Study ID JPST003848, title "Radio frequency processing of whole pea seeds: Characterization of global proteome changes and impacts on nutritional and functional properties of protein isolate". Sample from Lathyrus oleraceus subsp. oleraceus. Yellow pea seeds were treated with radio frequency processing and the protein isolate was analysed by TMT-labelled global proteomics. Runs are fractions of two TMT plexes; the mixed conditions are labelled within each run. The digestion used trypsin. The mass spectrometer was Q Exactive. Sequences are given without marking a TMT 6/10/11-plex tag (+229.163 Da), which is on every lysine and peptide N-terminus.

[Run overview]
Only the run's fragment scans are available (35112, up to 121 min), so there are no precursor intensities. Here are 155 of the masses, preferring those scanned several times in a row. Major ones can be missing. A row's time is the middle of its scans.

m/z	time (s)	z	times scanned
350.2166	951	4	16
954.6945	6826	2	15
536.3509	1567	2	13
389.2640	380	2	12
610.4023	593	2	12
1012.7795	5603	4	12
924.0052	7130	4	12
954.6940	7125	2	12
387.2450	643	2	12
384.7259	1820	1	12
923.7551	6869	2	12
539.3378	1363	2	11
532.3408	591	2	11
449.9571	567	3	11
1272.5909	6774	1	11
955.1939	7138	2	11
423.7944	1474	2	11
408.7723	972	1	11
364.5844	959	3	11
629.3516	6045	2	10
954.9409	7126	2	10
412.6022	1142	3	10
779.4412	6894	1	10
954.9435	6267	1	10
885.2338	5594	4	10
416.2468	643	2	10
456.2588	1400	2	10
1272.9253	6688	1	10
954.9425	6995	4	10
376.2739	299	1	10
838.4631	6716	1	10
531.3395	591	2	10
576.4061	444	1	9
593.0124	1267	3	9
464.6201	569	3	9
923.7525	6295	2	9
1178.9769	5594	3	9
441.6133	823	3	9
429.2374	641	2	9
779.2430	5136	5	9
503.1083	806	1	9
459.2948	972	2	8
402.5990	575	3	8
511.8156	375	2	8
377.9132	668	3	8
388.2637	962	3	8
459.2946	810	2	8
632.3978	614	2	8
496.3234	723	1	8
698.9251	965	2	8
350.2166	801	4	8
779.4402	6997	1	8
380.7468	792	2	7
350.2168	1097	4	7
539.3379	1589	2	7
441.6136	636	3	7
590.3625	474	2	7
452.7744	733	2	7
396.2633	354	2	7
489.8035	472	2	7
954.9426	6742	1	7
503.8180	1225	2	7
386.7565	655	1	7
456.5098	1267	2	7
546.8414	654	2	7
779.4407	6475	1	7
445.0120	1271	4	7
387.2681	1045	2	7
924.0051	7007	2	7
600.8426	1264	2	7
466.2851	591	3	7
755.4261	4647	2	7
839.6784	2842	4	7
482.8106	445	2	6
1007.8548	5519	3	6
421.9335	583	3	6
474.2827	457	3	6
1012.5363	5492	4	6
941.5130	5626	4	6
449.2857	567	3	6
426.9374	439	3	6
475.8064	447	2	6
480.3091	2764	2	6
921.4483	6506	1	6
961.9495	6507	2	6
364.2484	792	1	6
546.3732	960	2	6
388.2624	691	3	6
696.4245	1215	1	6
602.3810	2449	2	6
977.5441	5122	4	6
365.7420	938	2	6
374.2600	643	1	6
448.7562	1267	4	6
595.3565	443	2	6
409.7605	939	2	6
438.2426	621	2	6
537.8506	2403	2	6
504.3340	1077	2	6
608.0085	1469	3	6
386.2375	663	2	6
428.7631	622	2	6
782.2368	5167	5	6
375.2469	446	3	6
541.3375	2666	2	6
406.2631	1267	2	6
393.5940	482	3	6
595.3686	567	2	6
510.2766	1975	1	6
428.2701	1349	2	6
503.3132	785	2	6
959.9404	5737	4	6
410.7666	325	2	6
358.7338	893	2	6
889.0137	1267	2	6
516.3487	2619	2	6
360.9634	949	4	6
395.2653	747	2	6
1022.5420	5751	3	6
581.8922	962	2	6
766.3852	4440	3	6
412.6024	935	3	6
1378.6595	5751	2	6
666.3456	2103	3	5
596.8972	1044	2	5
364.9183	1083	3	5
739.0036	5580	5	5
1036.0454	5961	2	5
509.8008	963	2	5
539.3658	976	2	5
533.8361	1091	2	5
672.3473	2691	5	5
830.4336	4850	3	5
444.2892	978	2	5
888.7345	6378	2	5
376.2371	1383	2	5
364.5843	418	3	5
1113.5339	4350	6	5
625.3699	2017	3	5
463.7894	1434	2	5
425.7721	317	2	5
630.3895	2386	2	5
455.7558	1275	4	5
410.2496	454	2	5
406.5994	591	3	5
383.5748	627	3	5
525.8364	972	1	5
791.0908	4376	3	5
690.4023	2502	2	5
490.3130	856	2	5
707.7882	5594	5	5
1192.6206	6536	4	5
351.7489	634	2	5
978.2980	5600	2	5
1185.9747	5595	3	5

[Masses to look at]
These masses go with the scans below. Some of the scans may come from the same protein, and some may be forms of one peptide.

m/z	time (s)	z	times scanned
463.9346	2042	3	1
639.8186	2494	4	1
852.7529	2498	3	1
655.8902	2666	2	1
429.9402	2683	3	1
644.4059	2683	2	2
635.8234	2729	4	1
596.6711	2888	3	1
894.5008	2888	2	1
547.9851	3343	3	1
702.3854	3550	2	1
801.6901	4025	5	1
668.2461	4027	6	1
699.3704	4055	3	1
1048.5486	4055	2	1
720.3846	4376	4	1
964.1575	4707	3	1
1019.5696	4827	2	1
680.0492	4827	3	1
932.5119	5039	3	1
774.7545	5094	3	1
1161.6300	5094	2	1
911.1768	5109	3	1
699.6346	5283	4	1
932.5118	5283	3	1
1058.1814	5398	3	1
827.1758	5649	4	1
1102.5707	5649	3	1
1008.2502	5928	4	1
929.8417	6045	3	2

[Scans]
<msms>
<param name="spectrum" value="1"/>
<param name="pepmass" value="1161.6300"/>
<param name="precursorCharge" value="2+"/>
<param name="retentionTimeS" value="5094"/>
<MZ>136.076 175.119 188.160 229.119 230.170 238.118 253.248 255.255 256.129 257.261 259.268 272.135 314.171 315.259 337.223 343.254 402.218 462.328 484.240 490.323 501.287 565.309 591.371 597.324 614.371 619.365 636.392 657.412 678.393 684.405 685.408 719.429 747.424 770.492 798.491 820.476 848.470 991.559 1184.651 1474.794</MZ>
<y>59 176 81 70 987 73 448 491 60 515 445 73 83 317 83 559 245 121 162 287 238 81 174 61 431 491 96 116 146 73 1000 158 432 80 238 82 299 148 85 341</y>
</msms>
Suggested sequence: LFEQTPGTVEIAEIIYNR
Conf.: 99%
Fragment matches:
230.17: intact tag
343.25: b1
619.37: b3
747.42: b4
1474.79: y13
315.26: a1
848.47: b5
490.32: b2
175.12: y1
591.37: a3
484.24: int PGTVE
719.43: a4
991.56: y8
678.39: y5
462.33: a2
1184.65: b9-H2O
314.17: int EIA
820.48: a5
565.31: y4
238.12: int TPG-H2O
272.14: y2-NH3
597.32: int PGTVEI
256.13: int TPG
136.08: immonium Y

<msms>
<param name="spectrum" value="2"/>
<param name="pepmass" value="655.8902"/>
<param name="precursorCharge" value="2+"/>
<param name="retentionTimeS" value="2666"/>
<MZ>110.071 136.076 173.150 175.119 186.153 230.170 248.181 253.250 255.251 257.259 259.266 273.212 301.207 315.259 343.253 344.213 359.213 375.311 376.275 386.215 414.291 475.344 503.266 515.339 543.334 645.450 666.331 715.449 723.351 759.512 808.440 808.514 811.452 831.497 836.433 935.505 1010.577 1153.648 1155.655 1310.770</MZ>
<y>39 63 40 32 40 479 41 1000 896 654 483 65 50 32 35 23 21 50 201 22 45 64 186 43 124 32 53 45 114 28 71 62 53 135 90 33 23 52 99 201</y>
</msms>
Suggested sequence: ASDYGLVK
Conf.: 99%
Fragment matches:
230.17: intact tag
376.28: y1
1310.77: prec
503.27: b3
723.35: b5
836.43: b6
808.44: a6
273.21: a1
475.34: y2
136.08: immonium Y
808.51: y5
666.33: b4
301.21: b1
935.51: b7
645.45: y4
1010.58: y7

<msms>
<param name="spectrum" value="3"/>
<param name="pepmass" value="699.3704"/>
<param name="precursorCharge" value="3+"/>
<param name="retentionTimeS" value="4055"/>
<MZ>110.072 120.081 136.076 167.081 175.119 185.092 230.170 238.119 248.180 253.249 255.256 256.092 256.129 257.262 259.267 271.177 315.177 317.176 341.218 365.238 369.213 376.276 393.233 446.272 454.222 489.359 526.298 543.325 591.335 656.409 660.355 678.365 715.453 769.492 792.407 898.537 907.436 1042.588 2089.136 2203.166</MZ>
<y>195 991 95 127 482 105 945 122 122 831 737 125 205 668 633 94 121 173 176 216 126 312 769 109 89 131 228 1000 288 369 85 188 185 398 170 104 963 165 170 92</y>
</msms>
Suggested sequence: YPTSNDFGSEIIPSAIR
Conf.: 99%
Fragment matches:
543.33: y5
120.08: immonium F
907.44: b6
230.17: intact tag
393.23: b1
175.12: y1
769.49: y7
656.41: y6
591.34: b3
526.30: y5-NH3
365.24: a1
256.13: int PSA
678.37: b4
792.41: b5
1042.59: y10
167.08: int PS-H2O
369.21: int IPSA
238.12: int PSA-H2O
446.27: y4
185.09: int PS
898.54: y8
136.08: immonium Y
271.18: y2-NH3
660.36: b4-H2O

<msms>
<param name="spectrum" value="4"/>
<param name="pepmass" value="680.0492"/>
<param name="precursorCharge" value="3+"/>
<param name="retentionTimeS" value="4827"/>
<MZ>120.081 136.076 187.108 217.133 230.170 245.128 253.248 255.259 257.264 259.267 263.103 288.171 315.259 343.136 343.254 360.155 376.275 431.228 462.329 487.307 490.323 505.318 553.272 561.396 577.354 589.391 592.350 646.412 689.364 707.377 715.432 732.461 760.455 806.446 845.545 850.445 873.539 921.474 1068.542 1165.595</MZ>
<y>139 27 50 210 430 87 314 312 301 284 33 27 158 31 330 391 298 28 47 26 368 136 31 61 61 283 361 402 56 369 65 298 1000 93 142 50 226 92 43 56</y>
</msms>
Suggested sequence: IFVGNLPFDVDSEK
Conf.: 99%
Fragment matches:
760.46: b5
230.17: intact tag
646.41: b4
360.16: int PFD
707.38: y4
490.32: b2
592.35: y3
343.25: b1
732.46: a5
376.28: y1
589.39: b3
873.54: b6
217.13: int PF-CO
315.26: a1
845.55: a6
120.08: immonium F
505.32: y2
806.45: y5
921.47: y6
245.13: int PF
561.40: a3
1165.60: y8
689.36: y4-H2O
462.33: a2
1068.54: y7
263.10: int FD
487.31: y2-H2O

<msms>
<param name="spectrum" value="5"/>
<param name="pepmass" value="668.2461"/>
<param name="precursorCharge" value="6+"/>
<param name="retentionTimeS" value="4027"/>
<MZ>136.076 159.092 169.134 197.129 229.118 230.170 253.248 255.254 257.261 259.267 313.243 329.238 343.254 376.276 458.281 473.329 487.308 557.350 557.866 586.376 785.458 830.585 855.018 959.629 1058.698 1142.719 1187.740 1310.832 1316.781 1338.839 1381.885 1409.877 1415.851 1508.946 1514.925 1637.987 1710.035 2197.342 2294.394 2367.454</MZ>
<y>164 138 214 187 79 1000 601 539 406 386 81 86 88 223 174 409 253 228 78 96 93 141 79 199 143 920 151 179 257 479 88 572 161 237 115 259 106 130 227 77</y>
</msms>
Suggested sequence: VEVVEKPVAVEAVEKPVVVEEVEKPK
Conf.: 99%
Fragment matches:
230.17: intact tag
1142.72: b6
1409.88: b9
1338.84: b8
473.33: y2
1637.99: b11
1316.78: y7
487.31: int EK
1508.95: b10
557.35: b3
2294.39: b15
376.28: y1
169.13: int PV-CO
959.63: y4
197.13: int PV
458.28: b2
1415.85: y8
1187.74: y6
1058.70: y5
830.59: y3
2197.34: y13
1514.93: y9
586.38: int VEK
785.46: b5
1381.89: a9
329.24: b1
855.02: b12²⁺
229.12: int EV
2367.45: y15

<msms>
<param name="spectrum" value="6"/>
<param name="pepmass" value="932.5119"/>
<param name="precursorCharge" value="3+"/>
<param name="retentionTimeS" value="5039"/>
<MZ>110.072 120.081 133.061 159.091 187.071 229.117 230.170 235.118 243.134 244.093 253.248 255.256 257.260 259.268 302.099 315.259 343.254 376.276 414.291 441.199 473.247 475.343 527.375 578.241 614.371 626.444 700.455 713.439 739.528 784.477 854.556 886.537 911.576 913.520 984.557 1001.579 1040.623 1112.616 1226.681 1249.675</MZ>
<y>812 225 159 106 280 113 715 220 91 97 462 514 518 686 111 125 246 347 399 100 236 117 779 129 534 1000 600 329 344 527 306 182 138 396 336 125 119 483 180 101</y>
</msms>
Suggested sequence: VGLDVAEAQHLFDGLDWPGAVK
Conf.: 99%
Fragment matches:
110.07: immonium H
230.17: intact tag
700.46: y5
614.37: b4
784.48: b6
1112.62: b9
913.52: b7
376.28: y1
984.56: b8
713.44: b5
120.08: immonium F
886.54: y6
475.34: y2
159.09: immonium W
1249.68: b10

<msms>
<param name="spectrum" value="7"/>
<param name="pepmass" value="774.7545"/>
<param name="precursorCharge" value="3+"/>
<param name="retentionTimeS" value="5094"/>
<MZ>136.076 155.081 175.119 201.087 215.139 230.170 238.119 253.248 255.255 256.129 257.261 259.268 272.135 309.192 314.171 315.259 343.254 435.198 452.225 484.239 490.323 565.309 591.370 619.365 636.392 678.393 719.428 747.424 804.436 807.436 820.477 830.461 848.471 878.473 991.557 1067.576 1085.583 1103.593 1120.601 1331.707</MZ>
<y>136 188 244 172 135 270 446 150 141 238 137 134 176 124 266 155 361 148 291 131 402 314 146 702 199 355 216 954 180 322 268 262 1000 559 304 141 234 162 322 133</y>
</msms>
Same neutral mass as scan 1, in a different charge state and at about the same time. Recurring here: scan 1's b2, b3, b4, b5, y1, y4, y5 and y8.
Suggested sequence: LFEQTPGTVEIAEIIYNR
Conf.: 99%
Fragment matches:
848.47: b5
747.42: b4
619.37: b3
878.47: y7
238.12: int TPG-H2O
490.32: b2
343.25: b1
678.39: y5
807.44: y6
1120.60: y9
565.31: y4
991.56: y8
452.23: y3
230.17: intact tag
820.48: a5
314.17: int EIA
830.46: b5-H2O
175.12: y1
256.13: int TPG
1085.58: b8-H2O
719.43: a4
155.08: int PG
272.14: y2-NH3
201.09: int AE
1103.59: b8
315.26: a1
435.20: y3-NH3
591.37: a3
136.08: immonium Y
1331.71: b10
484.24: int PGTVE

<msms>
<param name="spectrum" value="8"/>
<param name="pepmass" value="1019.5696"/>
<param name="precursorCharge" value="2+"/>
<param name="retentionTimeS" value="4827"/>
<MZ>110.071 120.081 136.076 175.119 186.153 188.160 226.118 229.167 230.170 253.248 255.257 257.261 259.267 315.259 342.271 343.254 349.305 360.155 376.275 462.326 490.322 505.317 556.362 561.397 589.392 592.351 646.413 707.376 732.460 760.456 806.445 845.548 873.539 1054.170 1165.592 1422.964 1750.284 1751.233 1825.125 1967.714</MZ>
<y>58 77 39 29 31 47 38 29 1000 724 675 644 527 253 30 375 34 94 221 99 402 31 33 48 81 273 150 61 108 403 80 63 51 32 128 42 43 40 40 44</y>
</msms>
Same neutral mass as scan 4, in a different charge state and at about the same time. The peaks in common include scan 4's b5, b6, y1, y2, y3, y4, y5 and y8.
Suggested sequence: IFVGNLPFDVDSEK
Conf.: 99%
Fragment matches:
230.17: intact tag
760.46: b5
490.32: b2
343.25: b1
592.35: y3
315.26: a1
376.28: y1
646.41: b4
1165.59: y8
732.46: a5
462.33: a2
360.16: int PFD
589.39: b3
806.45: y5
120.08: immonium F
845.55: a6
707.38: y4
873.54: b6
561.40: a3
505.32: y2

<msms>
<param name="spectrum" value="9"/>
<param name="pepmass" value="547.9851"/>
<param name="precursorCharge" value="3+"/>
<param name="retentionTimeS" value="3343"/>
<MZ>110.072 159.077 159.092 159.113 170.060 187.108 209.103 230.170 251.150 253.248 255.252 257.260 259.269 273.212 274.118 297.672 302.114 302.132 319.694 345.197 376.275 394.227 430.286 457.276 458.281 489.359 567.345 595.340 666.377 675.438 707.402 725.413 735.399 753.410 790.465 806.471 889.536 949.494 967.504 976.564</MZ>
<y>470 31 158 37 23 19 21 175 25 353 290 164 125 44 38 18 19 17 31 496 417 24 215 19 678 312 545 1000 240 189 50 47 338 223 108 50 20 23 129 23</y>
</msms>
Suggested sequence: DIHASVDWLK
Conf.: 99%
Fragment matches:
595.34: b3
458.28: b2
567.35: a3
345.20: b1
110.07: immonium H
376.28: y1
735.40: b5-H2O
489.36: y2
666.38: b4
753.41: b5
430.29: a2
675.44: y3
230.17: intact tag
159.09: immonium W
967.50: b7
790.47: y4
725.41: a5
274.12: int DW-CO
159.11: int SV-CO
159.08: int AS
251.15: int IH
949.49: b7-H2O
976.56: y6
209.10: int HA
889.54: y5
302.11: int DW
187.11: int SV
302.13: int SVD

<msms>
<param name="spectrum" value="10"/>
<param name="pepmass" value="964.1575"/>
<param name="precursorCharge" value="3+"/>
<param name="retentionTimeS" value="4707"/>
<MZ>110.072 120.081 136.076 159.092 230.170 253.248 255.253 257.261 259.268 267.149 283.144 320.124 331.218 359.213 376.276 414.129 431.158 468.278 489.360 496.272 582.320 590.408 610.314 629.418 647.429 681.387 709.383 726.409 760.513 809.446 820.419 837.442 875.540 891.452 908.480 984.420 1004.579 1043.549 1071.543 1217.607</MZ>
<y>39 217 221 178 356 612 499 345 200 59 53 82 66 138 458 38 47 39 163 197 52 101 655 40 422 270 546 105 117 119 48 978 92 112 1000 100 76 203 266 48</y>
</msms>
Suggested sequence: EHNVQAYFFGDYWEDIGTIK
Conf.: 99%
Fragment matches:
908.48: b6
837.44: b5
610.31: b3
709.38: b4
376.28: y1
647.43: y4
230.17: intact tag
681.39: a4
1071.54: b7
136.08: immonium Y
120.08: immonium F
1043.55: a7
496.27: b2
159.09: immonium W
489.36: y2
359.21: b1
809.45: a5
760.51: y5
891.45: b6-NH3
590.41: y3
875.54: y6
320.12: int FGD
1004.58: y7
331.22: a1
582.32: a3
820.42: b5-NH3
431.16: int WED
629.42: y4-H2O
468.28: a2
110.07: immonium H

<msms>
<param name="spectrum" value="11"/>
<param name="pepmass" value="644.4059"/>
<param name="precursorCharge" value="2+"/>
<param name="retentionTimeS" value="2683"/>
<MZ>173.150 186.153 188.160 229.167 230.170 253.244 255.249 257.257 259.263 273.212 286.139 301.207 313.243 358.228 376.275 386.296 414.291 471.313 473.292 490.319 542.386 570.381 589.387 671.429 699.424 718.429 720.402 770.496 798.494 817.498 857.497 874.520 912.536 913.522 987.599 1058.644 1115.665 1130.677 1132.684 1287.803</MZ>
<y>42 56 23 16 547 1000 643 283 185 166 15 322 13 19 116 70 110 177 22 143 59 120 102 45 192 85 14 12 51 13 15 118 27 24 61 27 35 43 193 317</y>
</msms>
Suggested sequence: AIGVEVNK
Conf.: 99%
Fragment matches:
230.17: intact tag
301.21: b1
1287.80: prec
699.42: b5
471.31: b3
273.21: a1
490.32: y2
570.38: b4
874.52: y6
376.28: y1
414.29: b2
589.39: y3
718.43: y4
386.30: a2
987.60: y7
542.39: a4
798.49: b6
671.43: a5
912.54: b7
473.29: y2-NH3
857.50: y6-NH3
286.14: int GVE
817.50: y5
770.50: a6

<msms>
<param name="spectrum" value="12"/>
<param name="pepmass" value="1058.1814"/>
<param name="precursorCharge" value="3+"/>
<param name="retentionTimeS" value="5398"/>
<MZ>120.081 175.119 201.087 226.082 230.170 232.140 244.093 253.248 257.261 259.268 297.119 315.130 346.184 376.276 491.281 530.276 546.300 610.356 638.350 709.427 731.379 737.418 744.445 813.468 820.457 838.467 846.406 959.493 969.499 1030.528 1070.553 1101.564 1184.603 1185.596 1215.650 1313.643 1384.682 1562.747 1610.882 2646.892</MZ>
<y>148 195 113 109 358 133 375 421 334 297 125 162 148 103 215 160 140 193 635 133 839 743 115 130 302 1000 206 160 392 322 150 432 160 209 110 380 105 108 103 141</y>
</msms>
Suggested sequence: GFGFVTMTNEAEMNEAIAALDGQSLNGR
Conf.: 99%
Fragment matches:
838.47: b6
731.38: y7
737.42: b5
638.35: b4
1101.56: y11
969.50: b7
1313.64: b10
244.09: int NE
230.17: intact tag
1030.53: y10
820.46: b6-H2O
491.28: b3
1185.60: b9 13C
846.41: y8
175.12: y1
610.36: a4
315.13: int NEA
959.49: y9
1184.60: b9
1070.55: b8
120.08: immonium F
346.18: y3
546.30: y5
232.14: y2
709.43: a5
297.12: int NEA-H2O
201.09: int EA
226.08: int NE-H2O
1384.68: b11

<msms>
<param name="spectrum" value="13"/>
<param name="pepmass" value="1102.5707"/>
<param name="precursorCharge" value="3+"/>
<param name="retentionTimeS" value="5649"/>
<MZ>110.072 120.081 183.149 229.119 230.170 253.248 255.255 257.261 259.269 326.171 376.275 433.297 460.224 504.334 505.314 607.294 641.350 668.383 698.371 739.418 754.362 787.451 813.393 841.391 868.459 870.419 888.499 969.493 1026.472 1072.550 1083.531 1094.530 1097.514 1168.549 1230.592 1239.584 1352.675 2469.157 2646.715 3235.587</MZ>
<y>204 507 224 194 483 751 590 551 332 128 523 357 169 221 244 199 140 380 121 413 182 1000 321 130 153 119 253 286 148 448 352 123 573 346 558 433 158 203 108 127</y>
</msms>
Suggested sequence: TYFGN[+0.9840]GVNFGDGFVEVLAATQTPGEAGK
Conf.: 90%
Fragment matches:
787.45: y6
1230.59: b9
376.28: y1
120.08: immonium F
230.17: intact tag
433.30: y2
1083.53: b8
813.39: b5
969.49: b7
888.50: y7
504.33: y3
641.35: b3
698.37: b4
870.42: b6

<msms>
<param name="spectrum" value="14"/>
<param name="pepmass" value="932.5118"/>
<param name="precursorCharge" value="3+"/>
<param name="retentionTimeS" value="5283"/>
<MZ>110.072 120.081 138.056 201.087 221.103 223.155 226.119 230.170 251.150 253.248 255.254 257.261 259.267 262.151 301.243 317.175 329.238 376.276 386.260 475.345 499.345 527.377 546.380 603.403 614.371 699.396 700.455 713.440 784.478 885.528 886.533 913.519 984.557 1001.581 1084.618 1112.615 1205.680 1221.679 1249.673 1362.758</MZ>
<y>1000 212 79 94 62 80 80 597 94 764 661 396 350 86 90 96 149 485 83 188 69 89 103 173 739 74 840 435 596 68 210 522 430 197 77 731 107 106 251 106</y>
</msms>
The same precursor as scan 6, but 4 min later. Recurring here: scan 6's b7, b8, b9, b10, y1, y2, y5 and y6.
Suggested sequence: VGLDVAEAQHLFDGLDWPGAVK
Conf.: 99%
Fragment matches:
110.07: immonium H
700.46: y5
614.37: b4
1112.62: b9
230.17: intact tag
784.48: b6
913.52: b7
376.28: y1
713.44: b5
984.56: b8
1249.67: b10
120.08: immonium F
886.53: y6
475.35: y2
603.40: y4
329.24: b1
1221.68: a10
1362.76: b11
546.38: y3
201.09: int AE
251.15: int HL
301.24: a1
386.26: b2
223.16: int HL-CO
226.12: int PGA
1084.62: a9
499.35: b3
885.53: a7

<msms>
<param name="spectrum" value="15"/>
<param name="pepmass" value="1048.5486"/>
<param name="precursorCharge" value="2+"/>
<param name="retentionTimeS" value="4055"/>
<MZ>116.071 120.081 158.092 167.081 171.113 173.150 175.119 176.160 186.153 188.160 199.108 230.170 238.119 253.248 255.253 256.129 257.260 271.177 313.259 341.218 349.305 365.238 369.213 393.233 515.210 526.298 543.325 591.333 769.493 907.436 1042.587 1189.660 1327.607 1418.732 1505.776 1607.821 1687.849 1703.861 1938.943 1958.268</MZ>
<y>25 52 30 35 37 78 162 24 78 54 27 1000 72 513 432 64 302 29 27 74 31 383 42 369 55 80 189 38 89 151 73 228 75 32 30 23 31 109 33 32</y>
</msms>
The same neutral mass as scan 3, in a different charge state and at about the same time. Shared peaks include scan 3's b1, b3, b6, y1, y5, y7 and y10.
Suggested sequence: YPTSNDFGSEIIPSAIR
Conf.: 99%
Fragment matches:
230.17: intact tag
365.24: a1
393.23: b1
1189.66: y11
543.33: y5
175.12: y1
907.44: b6
1703.86: y16
769.49: y7
526.30: y5-NH3
1327.61: b10
1042.59: y10
238.12: int PSA-H2O
256.13: int PSA
515.21: int PTSND
120.08: immonium F
369.21: int IPSA
591.33: b3
171.11: int PT-CO
1418.73: y13
158.09: y1-NH3
271.18: y2-NH3
199.11: int PT

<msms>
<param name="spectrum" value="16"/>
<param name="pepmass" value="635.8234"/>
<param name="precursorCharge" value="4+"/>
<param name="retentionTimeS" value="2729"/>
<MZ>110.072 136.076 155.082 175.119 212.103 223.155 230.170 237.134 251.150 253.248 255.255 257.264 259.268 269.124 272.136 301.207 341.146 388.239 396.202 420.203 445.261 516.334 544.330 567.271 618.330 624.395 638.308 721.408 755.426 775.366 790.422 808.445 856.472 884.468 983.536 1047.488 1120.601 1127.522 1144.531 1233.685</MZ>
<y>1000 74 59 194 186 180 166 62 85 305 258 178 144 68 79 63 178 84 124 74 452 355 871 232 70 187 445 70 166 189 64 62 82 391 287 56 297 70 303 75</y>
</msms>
Suggested sequence: ASGVPNEVHIYPGNTHAFMNR
Conf.: 99%
Fragment matches:
110.07: immonium H
544.33: b4
445.26: b3
638.31: y5
884.47: b7
516.33: a4
1144.53: y10
1120.60: b9
983.54: b8
567.27: y4
175.12: y1
775.37: y6
212.10: int PN
223.16: int HI-CO
341.15: int PNE
755.43: b6
230.17: intact tag
251.15: int HI
388.24: b2
856.47: a7
272.14: y2-NH3
1233.69: b10
420.20: y3
136.08: immonium Y
269.12: int PGN
301.21: b1
237.13: int VH
155.08: int PG
1047.49: y9

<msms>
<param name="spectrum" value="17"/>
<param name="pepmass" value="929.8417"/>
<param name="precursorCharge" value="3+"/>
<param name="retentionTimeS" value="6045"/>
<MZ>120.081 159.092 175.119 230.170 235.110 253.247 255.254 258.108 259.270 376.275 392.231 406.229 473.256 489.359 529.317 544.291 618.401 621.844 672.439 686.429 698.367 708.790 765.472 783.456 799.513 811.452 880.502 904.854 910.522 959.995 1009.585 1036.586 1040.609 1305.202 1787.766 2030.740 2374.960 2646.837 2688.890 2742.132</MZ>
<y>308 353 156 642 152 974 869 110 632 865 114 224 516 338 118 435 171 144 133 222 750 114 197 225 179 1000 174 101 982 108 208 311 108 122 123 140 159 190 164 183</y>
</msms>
Suggested sequence: QDAPGIVVLQEWWGVDFEIK
Conf.: 99%
Fragment matches:
811.45: b6
910.52: b7
376.28: y1
698.37: b5
230.17: intact tag
473.26: b2
544.29: b3
159.09: immonium W
489.36: y2
1036.59: y7
120.08: immonium F
783.46: a6
1009.59: b8
765.47: y4
880.50: y5
618.40: y3
258.11: int QE

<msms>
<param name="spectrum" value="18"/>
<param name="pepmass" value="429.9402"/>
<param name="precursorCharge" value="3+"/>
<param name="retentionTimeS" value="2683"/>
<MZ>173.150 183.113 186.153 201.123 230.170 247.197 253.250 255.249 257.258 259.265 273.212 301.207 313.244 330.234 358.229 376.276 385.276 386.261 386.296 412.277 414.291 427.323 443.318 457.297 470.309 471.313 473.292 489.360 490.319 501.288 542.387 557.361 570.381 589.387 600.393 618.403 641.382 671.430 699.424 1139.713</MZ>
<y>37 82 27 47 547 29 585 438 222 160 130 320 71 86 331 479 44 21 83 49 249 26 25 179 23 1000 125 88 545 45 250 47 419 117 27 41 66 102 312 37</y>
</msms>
Same neutral mass as scan 11, at another charge and at about the same time. Shared peaks include scan 11's b1, b2, b3, b4, b5, y1, y2 and y3.
Suggested sequence: AIGVEVNK
Conf.: 99%
Fragment matches:
471.31: b3
230.17: intact tag
490.32: y2
376.28: y1
570.38: b4
301.21: b1
699.42: b5
542.39: a4
414.29: b2
273.21: a1
473.29: y2-NH3
589.39: y3
671.43: a5
386.30: a2
443.32: a3

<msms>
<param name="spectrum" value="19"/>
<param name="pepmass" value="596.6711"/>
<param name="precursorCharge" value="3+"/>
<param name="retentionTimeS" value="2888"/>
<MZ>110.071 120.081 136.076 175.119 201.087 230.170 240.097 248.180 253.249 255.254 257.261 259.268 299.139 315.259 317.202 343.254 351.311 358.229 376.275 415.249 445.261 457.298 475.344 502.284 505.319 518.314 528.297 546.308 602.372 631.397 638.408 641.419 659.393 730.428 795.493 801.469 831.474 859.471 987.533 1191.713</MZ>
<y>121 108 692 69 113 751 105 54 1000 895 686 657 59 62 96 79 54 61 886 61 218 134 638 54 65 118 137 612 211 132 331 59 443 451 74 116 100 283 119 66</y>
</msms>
Suggested sequence: SQTLAEQYYVK
Conf.: 99%
Fragment matches:
376.28: y1
230.17: intact tag
136.08: immonium Y
475.34: y2
546.31: b3
730.43: b5
659.39: b4
638.41: y3
859.47: b6
445.26: b2
528.30: b3-H2O
631.40: a4
987.53: b7
518.31: a3
801.47: y4
201.09: int AE
831.47: a6
317.20: b1

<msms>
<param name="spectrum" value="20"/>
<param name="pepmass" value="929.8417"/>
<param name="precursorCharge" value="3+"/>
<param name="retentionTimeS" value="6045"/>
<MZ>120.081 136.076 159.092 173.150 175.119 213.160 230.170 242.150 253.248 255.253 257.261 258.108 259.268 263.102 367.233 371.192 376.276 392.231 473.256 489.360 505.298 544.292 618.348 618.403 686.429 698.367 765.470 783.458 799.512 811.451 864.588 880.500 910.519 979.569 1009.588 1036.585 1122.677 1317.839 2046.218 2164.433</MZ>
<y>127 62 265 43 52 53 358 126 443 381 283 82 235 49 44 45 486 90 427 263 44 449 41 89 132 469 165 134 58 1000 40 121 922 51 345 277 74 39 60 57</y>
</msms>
The same precursor as scan 17 and at about the same time. The peaks in common include that scan's b7, b8, y1, y2, y3, y4, y5 and y7.
Suggested sequence: QDAPGIVVLQEWWGVDFEIK
Conf.: 99%
Fragment matches:
811.45: b6
910.52: b7
376.28: y1
698.37: b5
544.29: b3
473.26: b2
230.17: intact tag
1009.59: b8
1036.59: y7
159.09: immonium W
489.36: y2
765.47: y4
783.46: a6
120.08: immonium F
242.15: int LQ
880.50: y5
618.40: y3
258.11: int QE
1122.68: b9
213.16: int IV
979.57: y6
263.10: int DF
371.19: int LQE
367.23: int PGIV

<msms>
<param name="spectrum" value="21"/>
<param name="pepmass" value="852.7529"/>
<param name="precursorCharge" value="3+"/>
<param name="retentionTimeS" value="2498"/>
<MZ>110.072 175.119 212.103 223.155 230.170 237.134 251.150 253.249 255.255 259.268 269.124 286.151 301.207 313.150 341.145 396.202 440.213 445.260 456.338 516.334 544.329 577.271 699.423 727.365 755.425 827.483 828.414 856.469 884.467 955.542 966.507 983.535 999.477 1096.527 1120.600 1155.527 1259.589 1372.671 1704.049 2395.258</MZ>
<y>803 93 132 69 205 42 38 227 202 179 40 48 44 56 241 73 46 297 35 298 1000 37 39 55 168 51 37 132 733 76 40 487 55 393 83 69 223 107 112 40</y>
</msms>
Relative to scan 16, the neutral mass is about 15.97 Da heavier. Shared peaks include scan 16's b1, b3, b4, b6, b7, b8, b9 and y1.
Suggested sequence: ASGVPNEVHIYPGNTHAFM[+15.9949]NR
Conf.: 90%
Fragment matches:
544.33: b4
110.07: immonium H
884.47: b7
983.54: b8
1096.53: y10-CH4SO
516.33: a4
445.26: b3
341.15: int PNE
1259.59: y11-CH4SO
230.17: intact tag
755.43: b6
856.47: a7
212.10: int PN
1372.67: y12-CH4SO
175.12: y1
1120.60: b9
955.54: a8
223.16: int HI-CO
999.48: y9-CH4SO
727.37: y6-CH4SO
440.21: int VPNE
301.21: b1
237.13: int VH
269.12: int PGN
966.51: b8-NH3
251.15: int HI
577.27: int PNEVH
828.41: y7-CH4SO

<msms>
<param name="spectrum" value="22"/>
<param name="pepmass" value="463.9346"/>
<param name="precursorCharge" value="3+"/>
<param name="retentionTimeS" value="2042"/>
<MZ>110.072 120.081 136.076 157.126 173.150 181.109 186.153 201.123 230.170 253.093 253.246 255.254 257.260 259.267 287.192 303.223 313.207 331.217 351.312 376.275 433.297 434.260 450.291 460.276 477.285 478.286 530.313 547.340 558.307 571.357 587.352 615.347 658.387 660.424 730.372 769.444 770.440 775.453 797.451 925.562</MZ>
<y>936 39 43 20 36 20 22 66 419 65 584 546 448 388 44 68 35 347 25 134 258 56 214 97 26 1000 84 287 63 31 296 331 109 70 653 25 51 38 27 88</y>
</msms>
Suggested sequence: TFHDLNGK
Conf.: 99%
Fragment matches:
478.29: b2
110.07: immonium H
730.37: b4
230.17: intact tag
331.22: b1
615.35: b3
587.35: a3
547.34: y3
433.30: y2
450.29: a2
376.28: y1
460.28: b2-H2O
530.31: y3-NH3
660.42: y4
303.22: a1
253.09: int HD
120.08: immonium F
775.45: y5

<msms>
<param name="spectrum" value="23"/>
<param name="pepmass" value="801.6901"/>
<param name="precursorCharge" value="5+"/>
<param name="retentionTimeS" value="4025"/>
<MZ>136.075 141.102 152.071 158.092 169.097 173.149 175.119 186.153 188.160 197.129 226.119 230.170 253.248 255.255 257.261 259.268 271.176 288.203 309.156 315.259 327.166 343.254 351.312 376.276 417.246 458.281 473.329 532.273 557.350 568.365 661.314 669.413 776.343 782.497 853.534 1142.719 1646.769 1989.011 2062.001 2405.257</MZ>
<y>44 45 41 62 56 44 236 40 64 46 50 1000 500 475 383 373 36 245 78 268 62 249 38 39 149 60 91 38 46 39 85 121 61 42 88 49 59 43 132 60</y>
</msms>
Same neutral mass as scan 5, at another charge and at about the same time. The peaks in common include that scan's b2, b3, b6, y1 and y2.
Suggested sequence: VEVVEKPVAVEAVEKPVVVEEVEKPK
Conf.: 60%
Fragment matches:
230.17: intact tag
473.33: y2
458.28: b2
1142.72: b6
557.35: b3
376.28: y1

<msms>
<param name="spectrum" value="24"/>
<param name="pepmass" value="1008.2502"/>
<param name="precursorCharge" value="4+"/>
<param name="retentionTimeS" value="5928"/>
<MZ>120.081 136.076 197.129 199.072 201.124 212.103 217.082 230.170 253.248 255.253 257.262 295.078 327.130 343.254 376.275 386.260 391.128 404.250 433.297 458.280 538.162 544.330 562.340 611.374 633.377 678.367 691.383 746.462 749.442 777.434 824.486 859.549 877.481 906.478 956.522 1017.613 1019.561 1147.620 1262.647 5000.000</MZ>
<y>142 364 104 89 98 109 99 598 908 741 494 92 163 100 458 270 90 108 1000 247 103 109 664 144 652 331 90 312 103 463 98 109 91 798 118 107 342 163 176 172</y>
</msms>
Suggested sequence: LDYGVELQDTVM[+15.9949]M[+15.9949]GADYYQTESEIASLLAEGK
Conf.: 90%
Fragment matches:
433.30: y2
906.48: b6
562.34: y3
633.38: y4
230.17: intact tag
777.43: b5
376.28: y1
136.08: immonium Y
1019.56: b7
678.37: b4
746.46: y5
458.28: b2
1262.65: b9
1147.62: b8
544.33: y3-H2O
859.55: y6
1017.61: y8
749.44: a5
343.25: b1
217.08: int DT
201.12: int TV
295.08: int M[+15.9949]M[+15.9949]
391.13: int M[+15.9949]GAD
199.07: int DT-H2O

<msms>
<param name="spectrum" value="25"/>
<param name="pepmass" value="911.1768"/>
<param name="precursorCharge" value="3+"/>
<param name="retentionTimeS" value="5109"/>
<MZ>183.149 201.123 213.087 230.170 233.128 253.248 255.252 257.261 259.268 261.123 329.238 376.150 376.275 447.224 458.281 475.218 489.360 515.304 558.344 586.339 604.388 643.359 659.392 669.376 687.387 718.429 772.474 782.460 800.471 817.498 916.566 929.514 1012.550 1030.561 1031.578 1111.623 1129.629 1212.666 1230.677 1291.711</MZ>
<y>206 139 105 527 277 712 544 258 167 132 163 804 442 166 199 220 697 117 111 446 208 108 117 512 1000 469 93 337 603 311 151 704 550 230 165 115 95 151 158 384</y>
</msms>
Suggested sequence: VEGATLETVTPIPYDVVNDLK
Conf.: 99%
Fragment matches:
687.39: b5
376.15: int PYD
929.51: b7
489.36: y2
800.47: b6
1012.55: b8-H2O
230.17: intact tag
669.38: b5-H2O
718.43: y4
586.34: b4
376.28: y1
1291.71: y9
782.46: b6-H2O
817.50: y5
233.13: int PY-CO
1030.56: b8
475.22: int PYDV
604.39: y3
458.28: b2
329.24: b1
1230.68: b10
1212.67: b10-H2O
916.57: y6
201.12: int TV
261.12: int PY
659.39: a5
515.30: b3
1111.62: b9-H2O
558.34: a4
1129.63: b9
772.47: a6

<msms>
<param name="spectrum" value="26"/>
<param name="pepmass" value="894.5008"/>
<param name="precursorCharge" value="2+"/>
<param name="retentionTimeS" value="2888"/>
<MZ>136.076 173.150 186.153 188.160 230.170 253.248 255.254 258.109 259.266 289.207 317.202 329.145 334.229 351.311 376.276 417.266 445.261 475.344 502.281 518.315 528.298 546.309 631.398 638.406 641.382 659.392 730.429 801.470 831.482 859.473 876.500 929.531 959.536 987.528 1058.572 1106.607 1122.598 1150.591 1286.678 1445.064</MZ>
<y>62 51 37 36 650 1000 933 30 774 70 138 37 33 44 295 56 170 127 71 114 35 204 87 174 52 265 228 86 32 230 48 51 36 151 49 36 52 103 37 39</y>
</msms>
The same neutral mass as scan 19, in a different charge state and at about the same time. Shared peaks include scan 19's b4, b5, b6, b7, y1, y2, y3 and y4.
Suggested sequence: SQTLAEQYYVK
Conf.: 99%
Fragment matches:
230.17: intact tag
376.28: y1
659.39: b4
859.47: b6
730.43: b5
546.31: b3
638.41: y3
445.26: b2
987.53: b7
317.20: b1
475.34: y2
518.32: a3
1150.59: b8
631.40: a4
801.47: y4
289.21: a1
136.08: immonium Y
417.27: a2
641.38: b4-H2O
1122.60: a8
929.53: y5
1058.57: y6
329.15: int AEQ
959.54: a7
528.30: b3-H2O
831.48: a6

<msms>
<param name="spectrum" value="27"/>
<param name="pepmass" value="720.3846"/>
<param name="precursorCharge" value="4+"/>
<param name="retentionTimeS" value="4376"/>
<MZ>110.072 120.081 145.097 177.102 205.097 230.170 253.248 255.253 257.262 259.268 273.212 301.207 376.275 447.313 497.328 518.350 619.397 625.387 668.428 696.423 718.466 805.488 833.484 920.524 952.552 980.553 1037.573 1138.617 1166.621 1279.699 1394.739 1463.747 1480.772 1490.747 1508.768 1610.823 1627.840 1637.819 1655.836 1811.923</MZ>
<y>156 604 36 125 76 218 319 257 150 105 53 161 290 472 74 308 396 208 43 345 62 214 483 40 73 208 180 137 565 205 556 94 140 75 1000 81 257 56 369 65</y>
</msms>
Suggested sequence: APVQAHFGELDNFVGFSDVTAAK
Conf.: 95%
Fragment matches:
1508.77: b12
120.08: immonium F
1166.62: b9
833.48: b6
447.31: y2
619.40: y4
1655.84: b13
696.42: b5
518.35: y3
376.28: y1
1627.84: a13
230.17: intact tag
805.49: a6
625.39: b4
980.55: b7
1279.70: b10
1037.57: b8
301.21: b1
110.07: immonium H
1480.77: a12
1138.62: a9
177.10: int FG-CO
205.10: int FG
1490.75: b12-H2O
497.33: b3
952.55: a7
1811.92: b15
718.47: y5
1637.82: b13-H2O
273.21: a1
668.43: a5
920.52: y7

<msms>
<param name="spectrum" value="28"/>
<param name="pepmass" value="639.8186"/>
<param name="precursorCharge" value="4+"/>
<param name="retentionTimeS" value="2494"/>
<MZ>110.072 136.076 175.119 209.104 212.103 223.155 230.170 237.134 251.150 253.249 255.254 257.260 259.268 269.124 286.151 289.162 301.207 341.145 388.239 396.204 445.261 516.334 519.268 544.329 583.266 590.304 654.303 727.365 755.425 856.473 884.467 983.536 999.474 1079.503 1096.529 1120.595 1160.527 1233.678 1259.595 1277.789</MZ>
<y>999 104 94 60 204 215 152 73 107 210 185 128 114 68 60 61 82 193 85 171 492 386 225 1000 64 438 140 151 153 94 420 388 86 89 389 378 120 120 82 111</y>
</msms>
The same neutral mass as scan 21, at another charge and at about the same time. Shared peaks include that scan's b1, b3, b4, b6, b7, b8, b9 and y1.
Suggested sequence: ASGVPNEVHIYPGNTHAFM[+15.9949]NR
Conf.: 99%
Fragment matches:
544.33: b4
110.07: immonium H
445.26: b3
590.30: y5-CH4SO
884.47: b7
1096.53: y10-CH4SO
983.54: b8
516.33: a4
1120.60: b9
519.27: y4-CH4SO
223.16: int HI-CO
212.10: int PN
341.15: int PNE
755.43: b6
230.17: intact tag
727.37: y6-CH4SO
654.30: y5
1160.53: y10
1233.68: b10
251.15: int HI
136.08: immonium Y
856.47: a7
175.12: y1
999.47: y9-CH4SO
388.24: b2
1259.60: y11-CH4SO
301.21: b1
237.13: int VH
269.12: int PGN
583.27: y4
289.16: y2
209.10: int HA

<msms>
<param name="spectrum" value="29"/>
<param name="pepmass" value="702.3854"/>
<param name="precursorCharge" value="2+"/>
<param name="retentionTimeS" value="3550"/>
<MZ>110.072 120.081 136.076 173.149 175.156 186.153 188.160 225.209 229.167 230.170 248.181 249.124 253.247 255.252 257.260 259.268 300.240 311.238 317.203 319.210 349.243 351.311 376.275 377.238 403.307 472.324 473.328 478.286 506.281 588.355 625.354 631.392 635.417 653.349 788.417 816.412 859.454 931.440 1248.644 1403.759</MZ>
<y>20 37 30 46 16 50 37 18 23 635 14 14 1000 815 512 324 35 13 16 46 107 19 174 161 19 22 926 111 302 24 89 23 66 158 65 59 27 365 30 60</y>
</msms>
Suggested sequence: FEFYDPK
Conf.: 99%
Fragment matches:
473.33: y2
230.17: intact tag
931.44: b5
506.28: b2
376.28: y1
377.24: b1
653.35: b3
478.29: a2
349.24: a1
625.35: a3
788.42: a4
1403.76: prec
816.41: b4
120.08: immonium F
136.08: immonium Y
588.36: y3

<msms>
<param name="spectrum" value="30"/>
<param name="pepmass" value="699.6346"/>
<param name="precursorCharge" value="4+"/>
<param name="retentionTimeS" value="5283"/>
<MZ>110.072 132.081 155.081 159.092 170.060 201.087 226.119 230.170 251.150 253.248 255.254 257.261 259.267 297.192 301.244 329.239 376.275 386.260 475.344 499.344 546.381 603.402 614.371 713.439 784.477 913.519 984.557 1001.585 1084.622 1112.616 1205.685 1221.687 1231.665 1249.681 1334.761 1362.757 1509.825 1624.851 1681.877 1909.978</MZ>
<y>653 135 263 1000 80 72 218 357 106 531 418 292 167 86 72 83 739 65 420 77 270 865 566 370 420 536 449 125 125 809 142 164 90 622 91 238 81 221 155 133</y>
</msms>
The same neutral mass as scan 14, in a different charge state and at about the same time. Recurring here: that scan's b8, b9, b10, b11, y1, y2, y3 and y4.
Suggested sequence: VGLDVAEAQHLFDGLDWPGAVK
Conf.: 99%
Fragment matches:
159.09: immonium W
603.40: y4
1112.62: b9
376.28: y1
110.07: immonium H
1249.68: b10
614.37: b4
913.52: b7
984.56: b8
475.34: y2
784.48: b6
713.44: b5
230.17: intact tag
546.38: y3
155.08: int PG
1362.76: b11
1624.85: b13
226.12: int PGA
1221.69: a10
1681.88: b14
1909.98: b16
1084.62: a9
251.15: int HL
1334.76: a11
1231.67: b10-H2O
329.24: b1
1509.83: b12
499.34: b3
201.09: int AE
301.24: a1
386.26: b2

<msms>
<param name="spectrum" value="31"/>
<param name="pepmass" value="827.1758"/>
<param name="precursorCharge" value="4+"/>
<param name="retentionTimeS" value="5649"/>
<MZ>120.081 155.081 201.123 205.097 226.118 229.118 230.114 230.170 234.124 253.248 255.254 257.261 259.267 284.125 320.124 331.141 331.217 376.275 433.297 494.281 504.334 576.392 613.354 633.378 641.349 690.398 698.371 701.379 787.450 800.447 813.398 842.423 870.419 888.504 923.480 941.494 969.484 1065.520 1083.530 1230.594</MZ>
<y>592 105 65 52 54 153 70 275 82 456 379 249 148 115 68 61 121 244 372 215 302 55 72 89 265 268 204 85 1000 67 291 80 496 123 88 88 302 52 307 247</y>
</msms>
The same neutral mass as scan 13, in a different charge state and at about the same time. The peaks in common include that scan's b7, b8, b9, y1, y2, y3, y6 and y7.
Suggested sequence: TYFGN[+0.9840]GVNFGDGFVEVLAATQTPGEAGK
Conf.: 99%
Fragment matches:
787.45: y6
120.08: immonium F
870.42: b6
433.30: y2
1083.53: b8
504.33: y3
969.48: b7
813.40: b5
230.17: intact tag
690.40: y5
641.35: b3
1230.59: b9
376.28: y1
494.28: b2
698.37: b4
229.12: int VE
888.50: y7
331.22: b1
284.13: int PGE
155.08: int PG
633.38: y4
941.49: a7
842.42: a6
613.35: a3
230.11: int TQ
320.12: int FGN[+0.9840]
201.12: int VE-CO
1065.52: b8-H2O
205.10: int FG

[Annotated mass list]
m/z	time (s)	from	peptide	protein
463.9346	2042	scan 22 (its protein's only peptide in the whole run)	TFHDLNGK	RRM domain-containing protein (A0A9D4WCF7) (rests on one peptide)
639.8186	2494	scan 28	ASGVPNEVHIYPGNTHAFM[+15.9949]NR	Dienelactone hydrolase domain-containing protein (A0A9D4VWR4)
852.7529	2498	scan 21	ASGVPNEVHIYPGNTHAFM[+15.9949]NR	Dienelactone hydrolase domain-containing protein (A0A9D4VWR4)
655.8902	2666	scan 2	ASDYGLVK	agpl
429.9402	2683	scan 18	AIGVEVNK	60S ribosomal protein L21-2 (A0A9D4XPN1)
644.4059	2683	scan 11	AIGVEVNK	60S ribosomal protein L21-2 (A0A9D4XPN1)
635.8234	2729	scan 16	ASGVPNEVHIYPGNTHAFMNR	Dienelactone hydrolase domain-containing protein (A0A9D4VWR4)
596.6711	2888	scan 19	SQTLAEQYYVK	Cytochrome c oxidase subunit 6b-1 (A0A9D4YBY6)
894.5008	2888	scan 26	SQTLAEQYYVK	Cytochrome c oxidase subunit 6b-1 (A0A9D4YBY6)
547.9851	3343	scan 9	DIHASVDWLK	Dienelactone hydrolase domain-containing protein (A0A9D4VWR4)
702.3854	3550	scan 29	FEFYDPK	agpl
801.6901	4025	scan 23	VEVVEKPVAVEAVEKPVVVEEVEKPK (uncertain)	Cytochrome c oxidase subunit 6b-1 (A0A9D4YBY6), if the peptide is right
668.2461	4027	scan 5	VEVVEKPVAVEAVEKPVVVEEVEKPK	Cytochrome c oxidase subunit 6b-1 (A0A9D4YBY6)
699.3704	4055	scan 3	YPTSNDFGSEIIPSAIR	agpl
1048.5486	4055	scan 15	YPTSNDFGSEIIPSAIR	agpl
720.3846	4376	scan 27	APVQAHFGELDNFVGFSDVTAAK	Dienelactone hydrolase domain-containing protein (A0A9D4VWR4)
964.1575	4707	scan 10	EHNVQAYFFGDYWEDIGTIK	agpl
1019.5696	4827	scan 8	IFVGNLPFDVDSEK	RNA-binding protein cp31b (A0A9D4XD05)
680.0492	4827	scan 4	IFVGNLPFDVDSEK	RNA-binding protein cp31b (A0A9D4XD05)
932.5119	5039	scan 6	VGLDVAEAQHLFDGLDWPGAVK	Dienelactone hydrolase domain-containing protein (A0A9D4VWR4)
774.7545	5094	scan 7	LFEQTPGTVEIAEIIYNR	RNA-binding protein cp31b (A0A9D4XD05)
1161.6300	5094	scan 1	LFEQTPGTVEIAEIIYNR	RNA-binding protein cp31b (A0A9D4XD05)
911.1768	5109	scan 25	VEGATLETVTPIPYDVVNDLK	60S ribosomal protein L21-2 (A0A9D4XPN1)
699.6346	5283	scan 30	VGLDVAEAQHLFDGLDWPGAVK	Dienelactone hydrolase domain-containing protein (A0A9D4VWR4)
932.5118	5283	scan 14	VGLDVAEAQHLFDGLDWPGAVK	Dienelactone hydrolase domain-containing protein (A0A9D4VWR4)
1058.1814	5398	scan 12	GFGFVTMTNEAEMNEAIAALDGQSLNGR	RNA-binding protein cp31b (A0A9D4XD05)
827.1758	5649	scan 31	TYFGN[+0.9840]GVNFGDGFVEVLAATQTPGEAGK	agpl
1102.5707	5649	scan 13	TYFGN[+0.9840]GVNFGDGFVEVLAATQTPGEAGK	agpl
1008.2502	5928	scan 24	LDYGVELQDTVM[+15.9949]M[+15.9949]GADYYQTESEIASLLAEGK	agpl
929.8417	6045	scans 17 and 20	QDAPGIVVLQEWWGVDFEIK	Dienelactone hydrolase domain-containing protein (A0A9D4VWR4)

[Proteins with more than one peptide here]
- Scans 1, 4, 7, 8 and 12: 3 peptides of RNA-binding protein cp31b (KIW84_041942, A0A9D4XD05). These scans cover residues 124-137, 141-158 and 264-291 of its 306 residues.
- Scans 2, 3, 10, 13, 15, 24, 29 and 31: 6 peptides of Glucose-1-phosphate adenylyltransferase (agpl, A0A1Z2TIV8). These scans cover residues 142-169, 236-243, 306-342, 358-364 and 411-442 of its 507 residues.
- Scans 5, 19 and 26: 2 peptides of Cytochrome c oxidase subunit 6b-1 (KIW84_022221, A0A9D4YBY6). These scans cover residues 8-18 and 24-49 of its 189 residues. Scan 23 may belong here too.
- Scans 6, 9, 14, 16, 17, 20, 21, 27, 28 and 30: 5 peptides of Dienelactone hydrolase domain-containing protein (KIW84_075466, A0A9D4VWR4). These scans cover residues 60-79, 104-135, 186-208 and 216-236 of its 274 residues.
- Scans 11, 18 and 25: 2 peptides of 60S ribosomal protein L21-2 (KIW84_031083, A0A9D4XPN1). These scans cover residues 82-89 and 152-172 of its 175 residues.